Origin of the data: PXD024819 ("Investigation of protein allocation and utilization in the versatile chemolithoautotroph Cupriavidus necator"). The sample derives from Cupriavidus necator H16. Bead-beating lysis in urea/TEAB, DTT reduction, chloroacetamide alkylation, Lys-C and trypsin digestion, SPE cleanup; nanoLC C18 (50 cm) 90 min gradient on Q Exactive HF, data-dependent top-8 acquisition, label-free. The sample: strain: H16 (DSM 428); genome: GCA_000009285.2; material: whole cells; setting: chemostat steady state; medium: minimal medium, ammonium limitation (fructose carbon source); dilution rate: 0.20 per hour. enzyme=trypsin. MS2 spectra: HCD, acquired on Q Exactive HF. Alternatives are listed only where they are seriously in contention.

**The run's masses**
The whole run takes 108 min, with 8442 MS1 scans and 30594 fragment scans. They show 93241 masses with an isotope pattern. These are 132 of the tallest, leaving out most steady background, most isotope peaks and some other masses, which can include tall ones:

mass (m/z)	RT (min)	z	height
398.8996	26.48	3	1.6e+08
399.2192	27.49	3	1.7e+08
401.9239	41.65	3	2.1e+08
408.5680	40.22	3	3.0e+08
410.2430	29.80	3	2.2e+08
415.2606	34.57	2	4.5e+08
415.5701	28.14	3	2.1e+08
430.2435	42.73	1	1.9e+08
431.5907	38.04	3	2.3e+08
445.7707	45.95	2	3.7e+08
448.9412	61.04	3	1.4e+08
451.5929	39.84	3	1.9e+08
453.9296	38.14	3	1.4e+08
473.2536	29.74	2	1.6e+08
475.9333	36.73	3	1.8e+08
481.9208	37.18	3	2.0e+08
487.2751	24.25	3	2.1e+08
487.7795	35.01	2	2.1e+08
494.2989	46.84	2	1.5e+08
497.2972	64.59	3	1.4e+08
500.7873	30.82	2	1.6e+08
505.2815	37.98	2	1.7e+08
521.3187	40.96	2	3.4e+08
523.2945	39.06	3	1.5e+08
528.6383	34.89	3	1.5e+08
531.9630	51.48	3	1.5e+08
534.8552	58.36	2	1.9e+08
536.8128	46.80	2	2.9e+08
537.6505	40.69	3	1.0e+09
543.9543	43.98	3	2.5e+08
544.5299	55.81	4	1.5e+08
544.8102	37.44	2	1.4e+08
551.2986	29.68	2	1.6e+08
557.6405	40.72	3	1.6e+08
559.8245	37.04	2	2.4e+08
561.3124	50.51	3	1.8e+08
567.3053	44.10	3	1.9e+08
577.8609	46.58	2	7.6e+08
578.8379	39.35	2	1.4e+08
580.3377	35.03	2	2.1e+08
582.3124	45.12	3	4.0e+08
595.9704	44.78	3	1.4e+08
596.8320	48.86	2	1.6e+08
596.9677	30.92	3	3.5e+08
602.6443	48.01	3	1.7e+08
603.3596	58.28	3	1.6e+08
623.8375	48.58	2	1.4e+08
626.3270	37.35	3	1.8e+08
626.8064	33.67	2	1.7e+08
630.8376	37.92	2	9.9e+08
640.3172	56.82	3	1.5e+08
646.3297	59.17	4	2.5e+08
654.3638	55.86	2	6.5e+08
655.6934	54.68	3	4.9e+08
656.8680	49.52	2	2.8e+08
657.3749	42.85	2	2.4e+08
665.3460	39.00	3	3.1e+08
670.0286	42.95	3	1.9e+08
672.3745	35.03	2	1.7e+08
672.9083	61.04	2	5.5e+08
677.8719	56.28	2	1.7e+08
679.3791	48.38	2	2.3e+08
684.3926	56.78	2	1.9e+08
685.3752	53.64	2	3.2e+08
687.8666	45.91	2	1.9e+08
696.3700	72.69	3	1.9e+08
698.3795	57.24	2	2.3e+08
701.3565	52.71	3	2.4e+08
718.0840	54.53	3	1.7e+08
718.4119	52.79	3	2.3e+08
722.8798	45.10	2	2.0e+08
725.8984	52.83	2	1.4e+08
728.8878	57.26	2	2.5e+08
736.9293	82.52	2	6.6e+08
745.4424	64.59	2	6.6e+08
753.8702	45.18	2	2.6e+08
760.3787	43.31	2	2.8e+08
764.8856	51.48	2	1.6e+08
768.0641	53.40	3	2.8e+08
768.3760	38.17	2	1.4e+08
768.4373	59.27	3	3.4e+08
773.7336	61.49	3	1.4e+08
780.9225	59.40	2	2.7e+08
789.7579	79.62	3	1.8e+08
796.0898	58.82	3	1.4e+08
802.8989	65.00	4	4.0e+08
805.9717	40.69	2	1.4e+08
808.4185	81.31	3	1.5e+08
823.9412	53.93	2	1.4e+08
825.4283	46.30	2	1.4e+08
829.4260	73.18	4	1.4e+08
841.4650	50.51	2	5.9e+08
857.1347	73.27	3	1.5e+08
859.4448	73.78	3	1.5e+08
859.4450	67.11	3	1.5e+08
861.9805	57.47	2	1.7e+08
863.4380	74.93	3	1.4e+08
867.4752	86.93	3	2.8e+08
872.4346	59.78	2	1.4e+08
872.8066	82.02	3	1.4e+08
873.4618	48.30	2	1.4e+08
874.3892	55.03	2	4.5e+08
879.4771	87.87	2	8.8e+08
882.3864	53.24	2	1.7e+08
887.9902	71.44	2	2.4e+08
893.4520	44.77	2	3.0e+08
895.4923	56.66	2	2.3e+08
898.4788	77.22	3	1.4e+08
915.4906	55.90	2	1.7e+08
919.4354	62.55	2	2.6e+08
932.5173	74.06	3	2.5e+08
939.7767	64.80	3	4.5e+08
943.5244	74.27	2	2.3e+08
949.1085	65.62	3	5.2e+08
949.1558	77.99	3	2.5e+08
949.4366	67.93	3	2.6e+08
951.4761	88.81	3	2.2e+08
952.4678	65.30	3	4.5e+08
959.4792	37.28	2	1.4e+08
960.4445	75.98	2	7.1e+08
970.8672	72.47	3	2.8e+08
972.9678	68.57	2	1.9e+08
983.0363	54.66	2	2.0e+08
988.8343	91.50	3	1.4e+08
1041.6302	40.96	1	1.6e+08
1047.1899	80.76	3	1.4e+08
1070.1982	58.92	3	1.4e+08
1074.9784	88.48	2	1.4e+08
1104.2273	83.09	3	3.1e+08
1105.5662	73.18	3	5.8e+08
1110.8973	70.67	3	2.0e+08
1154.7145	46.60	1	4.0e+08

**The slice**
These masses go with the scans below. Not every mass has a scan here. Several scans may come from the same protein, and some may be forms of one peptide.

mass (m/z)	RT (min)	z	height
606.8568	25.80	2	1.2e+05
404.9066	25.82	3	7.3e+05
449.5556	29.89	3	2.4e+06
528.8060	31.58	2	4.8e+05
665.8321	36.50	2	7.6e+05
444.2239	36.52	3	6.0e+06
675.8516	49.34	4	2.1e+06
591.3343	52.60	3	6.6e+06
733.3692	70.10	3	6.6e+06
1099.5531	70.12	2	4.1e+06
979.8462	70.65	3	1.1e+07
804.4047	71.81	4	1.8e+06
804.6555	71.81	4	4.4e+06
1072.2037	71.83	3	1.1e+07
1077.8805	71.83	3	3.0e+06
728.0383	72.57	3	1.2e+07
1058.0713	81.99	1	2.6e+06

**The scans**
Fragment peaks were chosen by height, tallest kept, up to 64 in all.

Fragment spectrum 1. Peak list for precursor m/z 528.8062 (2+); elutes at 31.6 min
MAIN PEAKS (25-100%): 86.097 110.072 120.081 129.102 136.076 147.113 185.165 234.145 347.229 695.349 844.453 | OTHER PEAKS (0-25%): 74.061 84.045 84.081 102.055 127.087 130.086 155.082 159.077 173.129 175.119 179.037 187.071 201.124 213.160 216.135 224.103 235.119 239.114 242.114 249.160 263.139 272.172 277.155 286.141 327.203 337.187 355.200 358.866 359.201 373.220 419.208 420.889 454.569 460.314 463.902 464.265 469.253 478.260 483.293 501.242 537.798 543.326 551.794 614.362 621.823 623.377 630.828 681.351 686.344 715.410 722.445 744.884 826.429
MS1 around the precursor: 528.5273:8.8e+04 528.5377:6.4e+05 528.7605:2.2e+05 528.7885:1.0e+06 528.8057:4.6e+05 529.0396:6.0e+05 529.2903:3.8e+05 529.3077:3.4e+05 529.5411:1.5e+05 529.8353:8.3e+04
Proposed peptides:
- VLETAGLTPR - 0.99
Source protein: Phosphoglycolate phosphatase, chromosomal (cbbZC, P40852)
Marked peaks: imm L/I = 86.097, a2 = 185.165, y8 = 844.453, b2 = 213.160, y7 = 715.410, imm E = 102.055, y5 = 543.326, y6 = 614.362, imm E-H2O = 84.045, imm T = 74.061, y3 = 373.220, y2 = 272.172, y1 = 175.119

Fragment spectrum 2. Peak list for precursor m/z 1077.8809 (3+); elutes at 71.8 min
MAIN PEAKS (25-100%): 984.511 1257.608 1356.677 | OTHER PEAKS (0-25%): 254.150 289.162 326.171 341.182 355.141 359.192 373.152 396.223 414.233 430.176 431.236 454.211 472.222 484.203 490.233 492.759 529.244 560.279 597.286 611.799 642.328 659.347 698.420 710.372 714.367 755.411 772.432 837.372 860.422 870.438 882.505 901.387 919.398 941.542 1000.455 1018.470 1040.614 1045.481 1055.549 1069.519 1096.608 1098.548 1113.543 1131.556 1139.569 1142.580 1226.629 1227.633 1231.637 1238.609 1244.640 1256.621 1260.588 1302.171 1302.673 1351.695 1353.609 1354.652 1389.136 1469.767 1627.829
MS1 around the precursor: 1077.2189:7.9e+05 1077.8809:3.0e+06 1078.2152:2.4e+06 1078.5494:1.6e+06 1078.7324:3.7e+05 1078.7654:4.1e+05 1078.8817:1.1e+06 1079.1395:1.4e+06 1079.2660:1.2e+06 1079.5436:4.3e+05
Proposed peptides:
- ATVSMP(ox)C(cam)TAVLIDLDGTLVDSAPDIVEAANR as its M+1 isotope - 0.70
- ATVSM(ox)PC(cam)TAVLIDLDGTLVDSAPDIVEAANR as its M+1 isotope - 0.20
Source protein: Phosphoglycolate phosphatase, chromosomal (cbbZC, P40852)
Marked peaks (top candidate): y9 = 984.511, y12 = 1257.608, y13 = 1356.677, y11 = 1142.580, y10 = 1055.549, b5-H2O = 472.222, y5 = 560.279, y6 = 659.347, b4-H2O = 341.182, y14 = 1469.767, y4 = 431.236, y8-NH3 = 870.438, b3-H2O = 254.150, y7 = 772.432, y7-NH3 = 755.411, b4 = 359.192, b5 = 490.233, y9++ = 492.759, y2 = 289.162, PDI internal = 326.171, y16 = 1627.829

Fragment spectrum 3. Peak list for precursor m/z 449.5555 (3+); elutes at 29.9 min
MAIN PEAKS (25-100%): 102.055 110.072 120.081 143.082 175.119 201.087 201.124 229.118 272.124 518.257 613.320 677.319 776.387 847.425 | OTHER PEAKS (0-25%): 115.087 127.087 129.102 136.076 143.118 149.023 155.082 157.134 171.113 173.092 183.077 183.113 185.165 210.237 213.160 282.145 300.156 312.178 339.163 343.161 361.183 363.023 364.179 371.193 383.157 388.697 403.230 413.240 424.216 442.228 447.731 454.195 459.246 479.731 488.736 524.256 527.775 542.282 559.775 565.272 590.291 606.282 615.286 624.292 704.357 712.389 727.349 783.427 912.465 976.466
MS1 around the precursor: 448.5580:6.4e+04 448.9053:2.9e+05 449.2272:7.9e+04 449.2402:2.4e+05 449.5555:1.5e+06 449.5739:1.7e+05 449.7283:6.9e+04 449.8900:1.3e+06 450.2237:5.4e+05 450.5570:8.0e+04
Proposed peptides:
- VEAAEAVAM(ox)FHR - 0.99
Source protein: Phosphoglycolate phosphatase, chromosomal (cbbZC, P40852)
Marked peaks: a2 = 201.124, y5 = 677.319, b2 = 229.118, EA internal = 201.087, EAA internal = 272.124, y5-CH4SO = 613.320, imm E = 102.055, AA internal = 143.082, y1 = 175.119, y6 = 776.387, imm F = 120.081, y7 = 847.425, imm H = 110.072, AAEA internal = 343.161, y7-CH4SO = 783.427, y10++ = 559.775, y7++ = 424.216, y6-CH4SO = 712.389, y3 = 459.246, EA-CO internal = 173.092, AA-CO internal = 115.087, y4 = 606.282, y4-CH4SO = 542.282, b3 = 300.156, y8-H2O++ = 479.731, y8 = 976.466, y2 = 312.178, y9++ = 524.256, AV-CO internal = 143.118, y5++ = 339.163, y6++ = 388.697, y8++ = 488.736, EA-H2O internal = 183.077, y8-CH4SO = 912.465, y11-H2O++ = 615.286, AV internal = 171.113, b4 = 371.193, b3-H2O = 282.145, y11++ = 624.292, y10-CH4SO++ = 527.775

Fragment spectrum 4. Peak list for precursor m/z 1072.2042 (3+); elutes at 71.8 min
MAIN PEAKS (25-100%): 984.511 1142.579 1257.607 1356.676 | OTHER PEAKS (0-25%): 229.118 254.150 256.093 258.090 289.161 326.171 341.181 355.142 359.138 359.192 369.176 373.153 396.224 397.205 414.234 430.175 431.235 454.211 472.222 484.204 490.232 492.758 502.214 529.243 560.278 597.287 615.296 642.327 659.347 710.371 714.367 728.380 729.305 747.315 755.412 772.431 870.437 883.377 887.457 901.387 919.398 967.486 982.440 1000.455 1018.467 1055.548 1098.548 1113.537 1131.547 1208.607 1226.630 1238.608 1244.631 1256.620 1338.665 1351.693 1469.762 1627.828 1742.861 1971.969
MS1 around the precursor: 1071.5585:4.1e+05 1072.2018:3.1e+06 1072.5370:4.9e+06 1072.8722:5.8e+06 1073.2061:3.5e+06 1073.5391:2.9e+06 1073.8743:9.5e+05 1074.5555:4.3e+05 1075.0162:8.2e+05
Proposed peptides:
- ATVSMPC(cam)TAVLIDLDGTLVDSAPDIVEAANR - 0.99
Source protein: Phosphoglycolate phosphatase, chromosomal (cbbZC, P40852)
Marked peaks: y9 = 984.511, y12 = 1257.607, y13 = 1356.676, y11 = 1142.579, y10 = 1055.548, b5-H2O = 472.222, y5 = 560.278, y6 = 659.347, b4-H2O = 341.181, y7 = 772.431, y4 = 431.235, y14 = 1469.762, PC(cam)TAV internal = 529.243, b3-H2O = 254.150, PC(cam)TAVL internal = 642.327, y8-NH3 = 870.437, b4 = 359.192, b5 = 490.232, y9++ = 492.758, b10 = 1018.467, b10-H2O = 1000.455, y2 = 289.161, PC(cam)TA internal = 430.175, y8 = 887.457, b11 = 1131.547, y16 = 1627.828, PDI internal = 326.171, b12-H2O = 1226.630, b9-H2O = 901.387, b11-H2O = 1113.537, b7-H2O = 729.305, PC(cam)T internal = 359.138, b12 = 1244.631, y17 = 1742.861, PC(cam) internal = 258.090, ID internal = 229.118, b9 = 919.398, b7 = 747.315, APDI internal = 397.205, y9-NH3 = 967.486, y13-H2O = 1338.665

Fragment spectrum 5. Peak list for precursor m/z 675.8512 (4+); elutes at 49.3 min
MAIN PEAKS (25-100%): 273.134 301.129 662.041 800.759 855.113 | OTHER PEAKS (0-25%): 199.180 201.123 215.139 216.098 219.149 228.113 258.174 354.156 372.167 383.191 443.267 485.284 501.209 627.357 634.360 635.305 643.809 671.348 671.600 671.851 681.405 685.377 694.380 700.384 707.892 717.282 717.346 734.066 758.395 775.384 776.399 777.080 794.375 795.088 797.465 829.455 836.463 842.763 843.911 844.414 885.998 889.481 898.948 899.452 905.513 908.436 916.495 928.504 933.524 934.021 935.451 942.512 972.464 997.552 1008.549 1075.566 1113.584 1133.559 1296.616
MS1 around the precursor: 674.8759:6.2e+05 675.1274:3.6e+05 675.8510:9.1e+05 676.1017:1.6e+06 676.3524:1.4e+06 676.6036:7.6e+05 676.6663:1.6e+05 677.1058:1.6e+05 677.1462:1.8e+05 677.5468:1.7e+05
Proposed peptides:
- HYAETN(deam)GRLGSVFPGVEAGLEALRR - 0.98
Source protein: Phosphoglycolate phosphatase, chromosomal (cbbZC, P40852)
Marked peaks: y23+++ = 800.759, y24+++ = 855.113, y19+++ = 662.041, b2 = 301.129, a2 = 273.134, y22+++ = 777.080, b6 = 717.282, y21+++ = 734.066, y8++ = 443.267, prec-NH3++++ = 671.600, prec-NH3++++ isotope = 671.851, y20+++ = 700.384, y12++ = 634.360, prec-H2O++++ = 671.348, b13++ = 717.346, y16++ = 829.455, b3-H2O = 354.156, y4++ = 258.174, b15++ = 794.375, b4 = 501.209, y17++ = 885.998, b3 = 372.167, y13++ = 707.892, b16++ isotope = 844.414, y7-NH3 = 797.465, b24+++ = 842.763, b19++ = 972.464, b17++ = 908.436, PGVE internal = 383.191, b16++ = 843.911, b12++ = 643.809, y5-NH3 = 627.357

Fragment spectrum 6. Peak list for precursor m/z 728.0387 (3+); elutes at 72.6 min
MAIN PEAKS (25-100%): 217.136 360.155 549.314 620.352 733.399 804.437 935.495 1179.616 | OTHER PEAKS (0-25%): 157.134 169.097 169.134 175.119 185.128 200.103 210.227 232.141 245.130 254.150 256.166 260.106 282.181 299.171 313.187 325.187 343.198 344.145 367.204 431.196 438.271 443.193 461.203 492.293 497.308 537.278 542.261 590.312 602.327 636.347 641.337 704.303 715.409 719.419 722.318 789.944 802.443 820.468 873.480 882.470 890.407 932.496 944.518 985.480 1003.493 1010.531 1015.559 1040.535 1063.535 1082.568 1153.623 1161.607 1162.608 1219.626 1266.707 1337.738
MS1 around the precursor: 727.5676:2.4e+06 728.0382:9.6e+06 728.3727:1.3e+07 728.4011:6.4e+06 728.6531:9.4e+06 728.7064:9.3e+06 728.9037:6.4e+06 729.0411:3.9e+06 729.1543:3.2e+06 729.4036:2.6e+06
Proposed peptides:
- MLADFGSPALPFDTVAGFIGR - 0.99
Source protein: Phosphoglycolate phosphatase, chromosomal (cbbZC, P40852)
Marked peaks: y6 = 620.352, y11 = 1179.616, y5 = 549.314, y9 = 935.495, a2 = 217.136, PFD internal = 360.155, y7 = 719.419, LA-CO internal = 157.134, y8 = 820.468, y10 = 1082.568, b10 = 1003.493, b2 = 245.130, y11++ = 590.312, LA internal = 185.128, b9 = 890.407, PFDT internal = 461.203, b7 = 722.318, y1 = 175.119, y4 = 492.293, PA internal = 169.097, y11-H2O isotope = 1162.608, PAL internal = 282.181, y11-H2O = 1161.607, y2 = 232.141, b4 = 431.196, b7-H2O = 704.303, b10-H2O = 985.480

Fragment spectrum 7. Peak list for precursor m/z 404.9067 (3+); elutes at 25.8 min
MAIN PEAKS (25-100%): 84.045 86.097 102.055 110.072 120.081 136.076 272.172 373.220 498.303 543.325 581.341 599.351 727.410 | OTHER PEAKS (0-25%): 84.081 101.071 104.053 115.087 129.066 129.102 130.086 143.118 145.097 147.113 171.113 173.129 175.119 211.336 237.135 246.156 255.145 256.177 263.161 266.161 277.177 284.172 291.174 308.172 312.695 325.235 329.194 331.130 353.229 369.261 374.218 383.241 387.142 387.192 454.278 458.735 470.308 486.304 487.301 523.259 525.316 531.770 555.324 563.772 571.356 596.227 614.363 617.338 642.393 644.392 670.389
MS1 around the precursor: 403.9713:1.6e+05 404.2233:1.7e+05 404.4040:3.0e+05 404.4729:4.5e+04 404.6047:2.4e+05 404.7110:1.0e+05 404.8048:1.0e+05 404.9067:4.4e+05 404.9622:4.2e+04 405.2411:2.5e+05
Against scan 1, this peptide measures about 156.10 Da heavier. The peaks in common include that scan's y1, y2, y3, y5 and y6. Shifted by that mass: that scan's b2 to 369.261 (b3 here).
Proposed peptides:
- RVLETAGLTPR - 0.99
Source protein: Phosphoglycolate phosphatase, chromosomal (cbbZC, P40852)
Marked peaks: y5 = 543.325, b2-NH3++ = 120.081, imm L/I = 86.097, imm E-H2O = 84.045, y3 = 373.220, b5-H2O = 581.341, b4 = 498.303, b5 = 599.351, imm E = 102.055, y2 = 272.172, b7 = 727.410, b3 = 369.261, y1 = 175.119, y6 = 614.363, y2-NH3 = 255.145, AG-CO internal = 101.071, y4 = 486.304, GL-CO internal = 143.118, b5-H2O++ = 291.174, y5-H2O++ = 263.161, b6 = 670.389, b2 = 256.177, a5 = 571.356, a6 = 642.393, a4 = 470.308, GL internal = 171.113, y5-H2O = 525.316, AG internal = 129.066

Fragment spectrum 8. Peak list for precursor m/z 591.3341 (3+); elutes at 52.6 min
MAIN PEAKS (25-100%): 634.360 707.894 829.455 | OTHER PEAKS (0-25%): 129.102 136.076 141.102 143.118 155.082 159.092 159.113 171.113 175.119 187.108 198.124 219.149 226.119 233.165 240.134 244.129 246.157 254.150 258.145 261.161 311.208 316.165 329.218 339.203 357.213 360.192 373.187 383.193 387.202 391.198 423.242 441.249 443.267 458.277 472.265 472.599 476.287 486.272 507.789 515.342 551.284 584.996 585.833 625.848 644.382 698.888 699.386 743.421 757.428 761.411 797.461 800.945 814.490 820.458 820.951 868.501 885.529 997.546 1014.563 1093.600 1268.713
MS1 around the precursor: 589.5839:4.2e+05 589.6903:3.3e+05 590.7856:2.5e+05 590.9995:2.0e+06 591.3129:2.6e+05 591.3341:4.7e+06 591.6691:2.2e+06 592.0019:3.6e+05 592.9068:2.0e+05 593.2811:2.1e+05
Proposed peptides:
- LGSVFPGVEAGLEALRR as its M+1 isotope - 0.99
Source protein: Phosphoglycolate phosphatase, chromosomal (cbbZC, P40852)
Marked peaks: y12++ = 634.360, y13++ = 707.894, y16++ = 829.455, y15++ = 800.945, b2 = 171.113, b8 = 757.428, y11++ = 585.833, b3 = 258.145, b3-H2O = 240.134, y1 = 175.119, y12-NH3++ = 625.848, GSV-H2O internal = 226.119, a2 = 143.118, b4-H2O = 339.203, SV-CO internal = 159.113, y13-NH3++ = 699.386, a4 = 329.218, y13-H2O++ = 698.888, SV internal = 187.108, y8++ = 443.267, GSV internal = 244.129, b5-H2O = 486.272, y16-H2O++ = 820.458, GSVF internal = 391.198, PG internal = 155.082, y4 = 515.342, y9-NH3 = 997.546, y8 = 885.529, y9++ = 507.789, PGVE internal = 383.193, PGV internal = 254.150, b4 = 357.213, prec-H2O+++ = 584.996, y7-NH3 = 797.461, y8-NH3 = 868.501, y5 = 644.382, y7 = 814.490, y9 = 1014.563

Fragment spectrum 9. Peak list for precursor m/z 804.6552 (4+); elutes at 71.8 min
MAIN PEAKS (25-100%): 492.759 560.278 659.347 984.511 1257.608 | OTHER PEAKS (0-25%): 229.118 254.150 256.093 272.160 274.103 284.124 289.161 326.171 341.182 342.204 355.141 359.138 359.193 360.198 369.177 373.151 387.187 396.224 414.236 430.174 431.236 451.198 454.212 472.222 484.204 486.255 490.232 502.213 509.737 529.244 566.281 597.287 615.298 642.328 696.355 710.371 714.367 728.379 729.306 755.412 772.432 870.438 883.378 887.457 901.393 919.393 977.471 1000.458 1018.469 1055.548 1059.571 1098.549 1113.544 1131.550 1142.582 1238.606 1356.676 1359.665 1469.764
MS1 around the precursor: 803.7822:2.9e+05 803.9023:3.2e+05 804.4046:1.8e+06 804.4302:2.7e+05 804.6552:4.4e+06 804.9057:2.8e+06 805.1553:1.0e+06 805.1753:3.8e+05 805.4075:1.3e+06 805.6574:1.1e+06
Proposed peptides:
- ATVSMPC(cam)TAVLIDLDGTLVDSAPDIVEAANR as its M+1 isotope - 0.99
Source protein: Phosphoglycolate phosphatase, chromosomal (cbbZC, P40852)
Marked peaks: y9 = 984.511, y5 = 560.278, y9++ = 492.759, y6 = 659.347, y12 = 1257.608, y4 = 431.236, y11 = 1142.582, b3-H2O = 254.150, y7 = 772.432, y13 = 1356.676, b5-H2O = 472.222, PC(cam)TAV internal = 529.244, PC(cam)TAVL internal = 642.328, b4-H2O = 341.182, y8-NH3 = 870.438, y10 = 1055.548, y8 = 887.457, b10 = 1018.469, y7-NH3 = 755.412, y3 = 360.198, PDI internal = 326.171, b10-H2O = 1000.458, b5 = 490.232, b4 = 359.193, ID internal = 229.118, b9-H2O = 901.393, b9 = 919.393, b11 = 1131.550, b11-H2O = 1113.544, LID internal = 342.204, DGT-H2O internal = 256.093, PC(cam)TA internal = 430.174, y2 = 289.161, b7-H2O = 729.306, DGT internal = 274.103, y14 = 1469.764, APD internal = 284.124, LDGT internal = 387.187, b3 = 272.160, b13 = 1359.665, PC(cam)T internal = 359.138, y19-NH3++ = 977.471

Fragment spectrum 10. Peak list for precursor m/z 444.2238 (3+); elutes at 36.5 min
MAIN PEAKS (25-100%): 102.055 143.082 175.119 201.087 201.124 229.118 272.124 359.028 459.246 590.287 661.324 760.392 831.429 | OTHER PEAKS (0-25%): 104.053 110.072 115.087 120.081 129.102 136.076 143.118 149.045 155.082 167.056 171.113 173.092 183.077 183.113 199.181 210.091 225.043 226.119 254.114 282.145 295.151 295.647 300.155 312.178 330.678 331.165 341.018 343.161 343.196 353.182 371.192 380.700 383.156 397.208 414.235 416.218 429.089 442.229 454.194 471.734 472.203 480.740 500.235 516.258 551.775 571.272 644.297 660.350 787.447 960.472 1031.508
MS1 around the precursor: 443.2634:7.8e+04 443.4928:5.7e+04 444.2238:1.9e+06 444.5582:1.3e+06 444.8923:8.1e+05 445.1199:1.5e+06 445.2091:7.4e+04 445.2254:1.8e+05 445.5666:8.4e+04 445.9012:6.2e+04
Relative to scan 3, this peptide measures about 16.00 Da lighter. Recurring here: that scan's b2, b3, b4, y1, y2 and y3. Shifted by that mass, divided by the ion's charge: that scan's y4 to 590.287, y5 to 661.324, y5++ to 331.165, y6 to 760.392, y6++ to 380.700.
Proposed peptides:
- VEAAEAVAMFHR - 0.99
Source protein: Phosphoglycolate phosphatase, chromosomal (cbbZC, P40852)
Marked peaks: y5 = 661.324, a2 = 201.124, EAA internal = 272.124, b2 = 229.118, y6 = 760.392, y4 = 590.287, EA internal = 201.087, y7 = 831.429, y3 = 459.246, AA internal = 143.082, y1 = 175.119, imm E = 102.055, AAEA internal = 343.161, y8 = 960.472, AA-CO internal = 115.087, EA-CO internal = 173.092, y2 = 312.178, b3 = 300.155, AV-CO internal = 143.118, imm F = 120.081, b4 = 371.192, y5++ = 331.165, AV internal = 171.113, b6 = 571.272, imm M = 104.053, EA-H2O internal = 183.077, y8-H2O++ = 471.734, y7++ = 416.218, y9++ = 516.258, imm H = 110.072, y10++ = 551.775, y8++ = 480.740, y6++ = 380.700, b4-H2O = 353.182, y9 = 1031.508, EAA-H2O internal = 254.114, y5-NH3 = 644.297, b3-H2O = 282.145, b5 = 500.235, y2-NH3 = 295.151, y4++ = 295.647, a4 = 343.196

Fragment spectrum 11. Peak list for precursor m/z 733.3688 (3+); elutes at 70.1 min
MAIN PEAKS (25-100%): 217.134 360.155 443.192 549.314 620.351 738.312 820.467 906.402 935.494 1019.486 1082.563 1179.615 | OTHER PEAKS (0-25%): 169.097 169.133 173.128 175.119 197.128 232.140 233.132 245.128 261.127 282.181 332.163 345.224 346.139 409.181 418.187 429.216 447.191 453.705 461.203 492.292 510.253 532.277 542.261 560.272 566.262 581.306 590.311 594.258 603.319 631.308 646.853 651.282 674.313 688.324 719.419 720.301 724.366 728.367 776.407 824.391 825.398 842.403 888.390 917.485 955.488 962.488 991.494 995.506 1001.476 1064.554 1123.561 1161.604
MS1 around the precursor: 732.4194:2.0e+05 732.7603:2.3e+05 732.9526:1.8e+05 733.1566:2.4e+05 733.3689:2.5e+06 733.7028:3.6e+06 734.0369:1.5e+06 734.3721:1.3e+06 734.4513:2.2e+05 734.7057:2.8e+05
Compared with scan 6, the neutral mass is about 15.99 Da heavier. The peaks in common include scan 6's y5, y6, y7, y8, y9, y10, y11 and y11++. Moved by the same mass: that scan's b2 to 261.127, b4 to 447.191, b7 to 738.312, b9 to 906.402, b10 to 1019.486.
Proposed peptides:
- M(ox)LADFGSPALPFDTVAGFIGR - 0.99
Source protein: Phosphoglycolate phosphatase, chromosomal (cbbZC, P40852)
Marked peaks: y6 = 620.351, y11 = 1179.615, y5 = 549.314, y9 = 935.494, PFD internal = 360.155, y8 = 820.467, y10 = 1082.563, b7 = 738.312, PF-CO internal = 217.134, b10 = 1019.486, b9 = 906.402, y11++ = 590.311, y7 = 719.419, b7-H2O = 720.301, PFDT internal = 461.203, PF internal = 245.128, b2 = 261.127, a2 = 233.132, b10-H2O = 1001.476, b9-H2O = 888.390, b4 = 447.191, b3 = 332.163, PA internal = 169.097, y2 = 232.140, y11-H2O = 1161.604, y4 = 492.292, y11-H2O++ = 581.306, y3 = 345.224, y1 = 175.119, b5 = 594.258, b10-CH4SO = 955.488, b9-CH4SO = 842.403, PFDTV internal = 560.272, y6-NH3 = 603.319, y9-H2O = 917.485, b6 = 651.282, PAL internal = 282.181, b7-CH4SO = 674.313, PFDTVA internal = 631.308, b2-CH4SO = 197.128, a5 = 566.262, a10 = 991.494, y12++ = 646.853, y10-H2O = 1064.554

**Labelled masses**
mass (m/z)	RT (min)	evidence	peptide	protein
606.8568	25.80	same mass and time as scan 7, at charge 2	RVLETAGLTPR	cbbZC
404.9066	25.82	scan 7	RVLETAGLTPR	cbbZC
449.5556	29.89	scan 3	VEAAEAVAM(ox)FHR	cbbZC
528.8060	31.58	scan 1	VLETAGLTPR	cbbZC
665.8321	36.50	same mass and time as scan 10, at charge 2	VEAAEAVAMFHR	cbbZC
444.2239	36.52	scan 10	VEAAEAVAMFHR	cbbZC
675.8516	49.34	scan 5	HYAETN(deam)GRLGSVFPGVEAGLEALRR	cbbZC
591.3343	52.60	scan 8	LGSVFPGVEAGLEALRR as its M+1 isotope	cbbZC
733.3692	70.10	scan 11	M(ox)LADFGSPALPFDTVAGFIGR	cbbZC
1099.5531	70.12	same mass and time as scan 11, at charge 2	M(ox)LADFGSPALPFDTVAGFIGR	cbbZC
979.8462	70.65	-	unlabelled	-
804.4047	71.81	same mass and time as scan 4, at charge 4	ATVSMPC(cam)TAVLIDLDGTLVDSAPDIVEAANR	cbbZC
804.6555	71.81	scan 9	ATVSMPC(cam)TAVLIDLDGTLVDSAPDIVEAANR as its M+1 isotope	cbbZC
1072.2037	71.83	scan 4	ATVSMPC(cam)TAVLIDLDGTLVDSAPDIVEAANR	cbbZC
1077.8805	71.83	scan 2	ATVSMP(ox)C(cam)TAVLIDLDGTLVDSAPDIVEAANR as its M+1 isotope (site uncertain)	cbbZC
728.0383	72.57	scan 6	MLADFGSPALPFDTVAGFIGR	cbbZC
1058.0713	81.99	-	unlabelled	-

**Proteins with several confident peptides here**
- Scans 1, 2, 3, 4, 5, 6, 7, 8, 9, 10 and 11: 7 peptides of Phosphoglycolate phosphatase, chromosomal (cbbZC, P40852). These scans cover residues 2-53 and 61-108 of its 231 residues.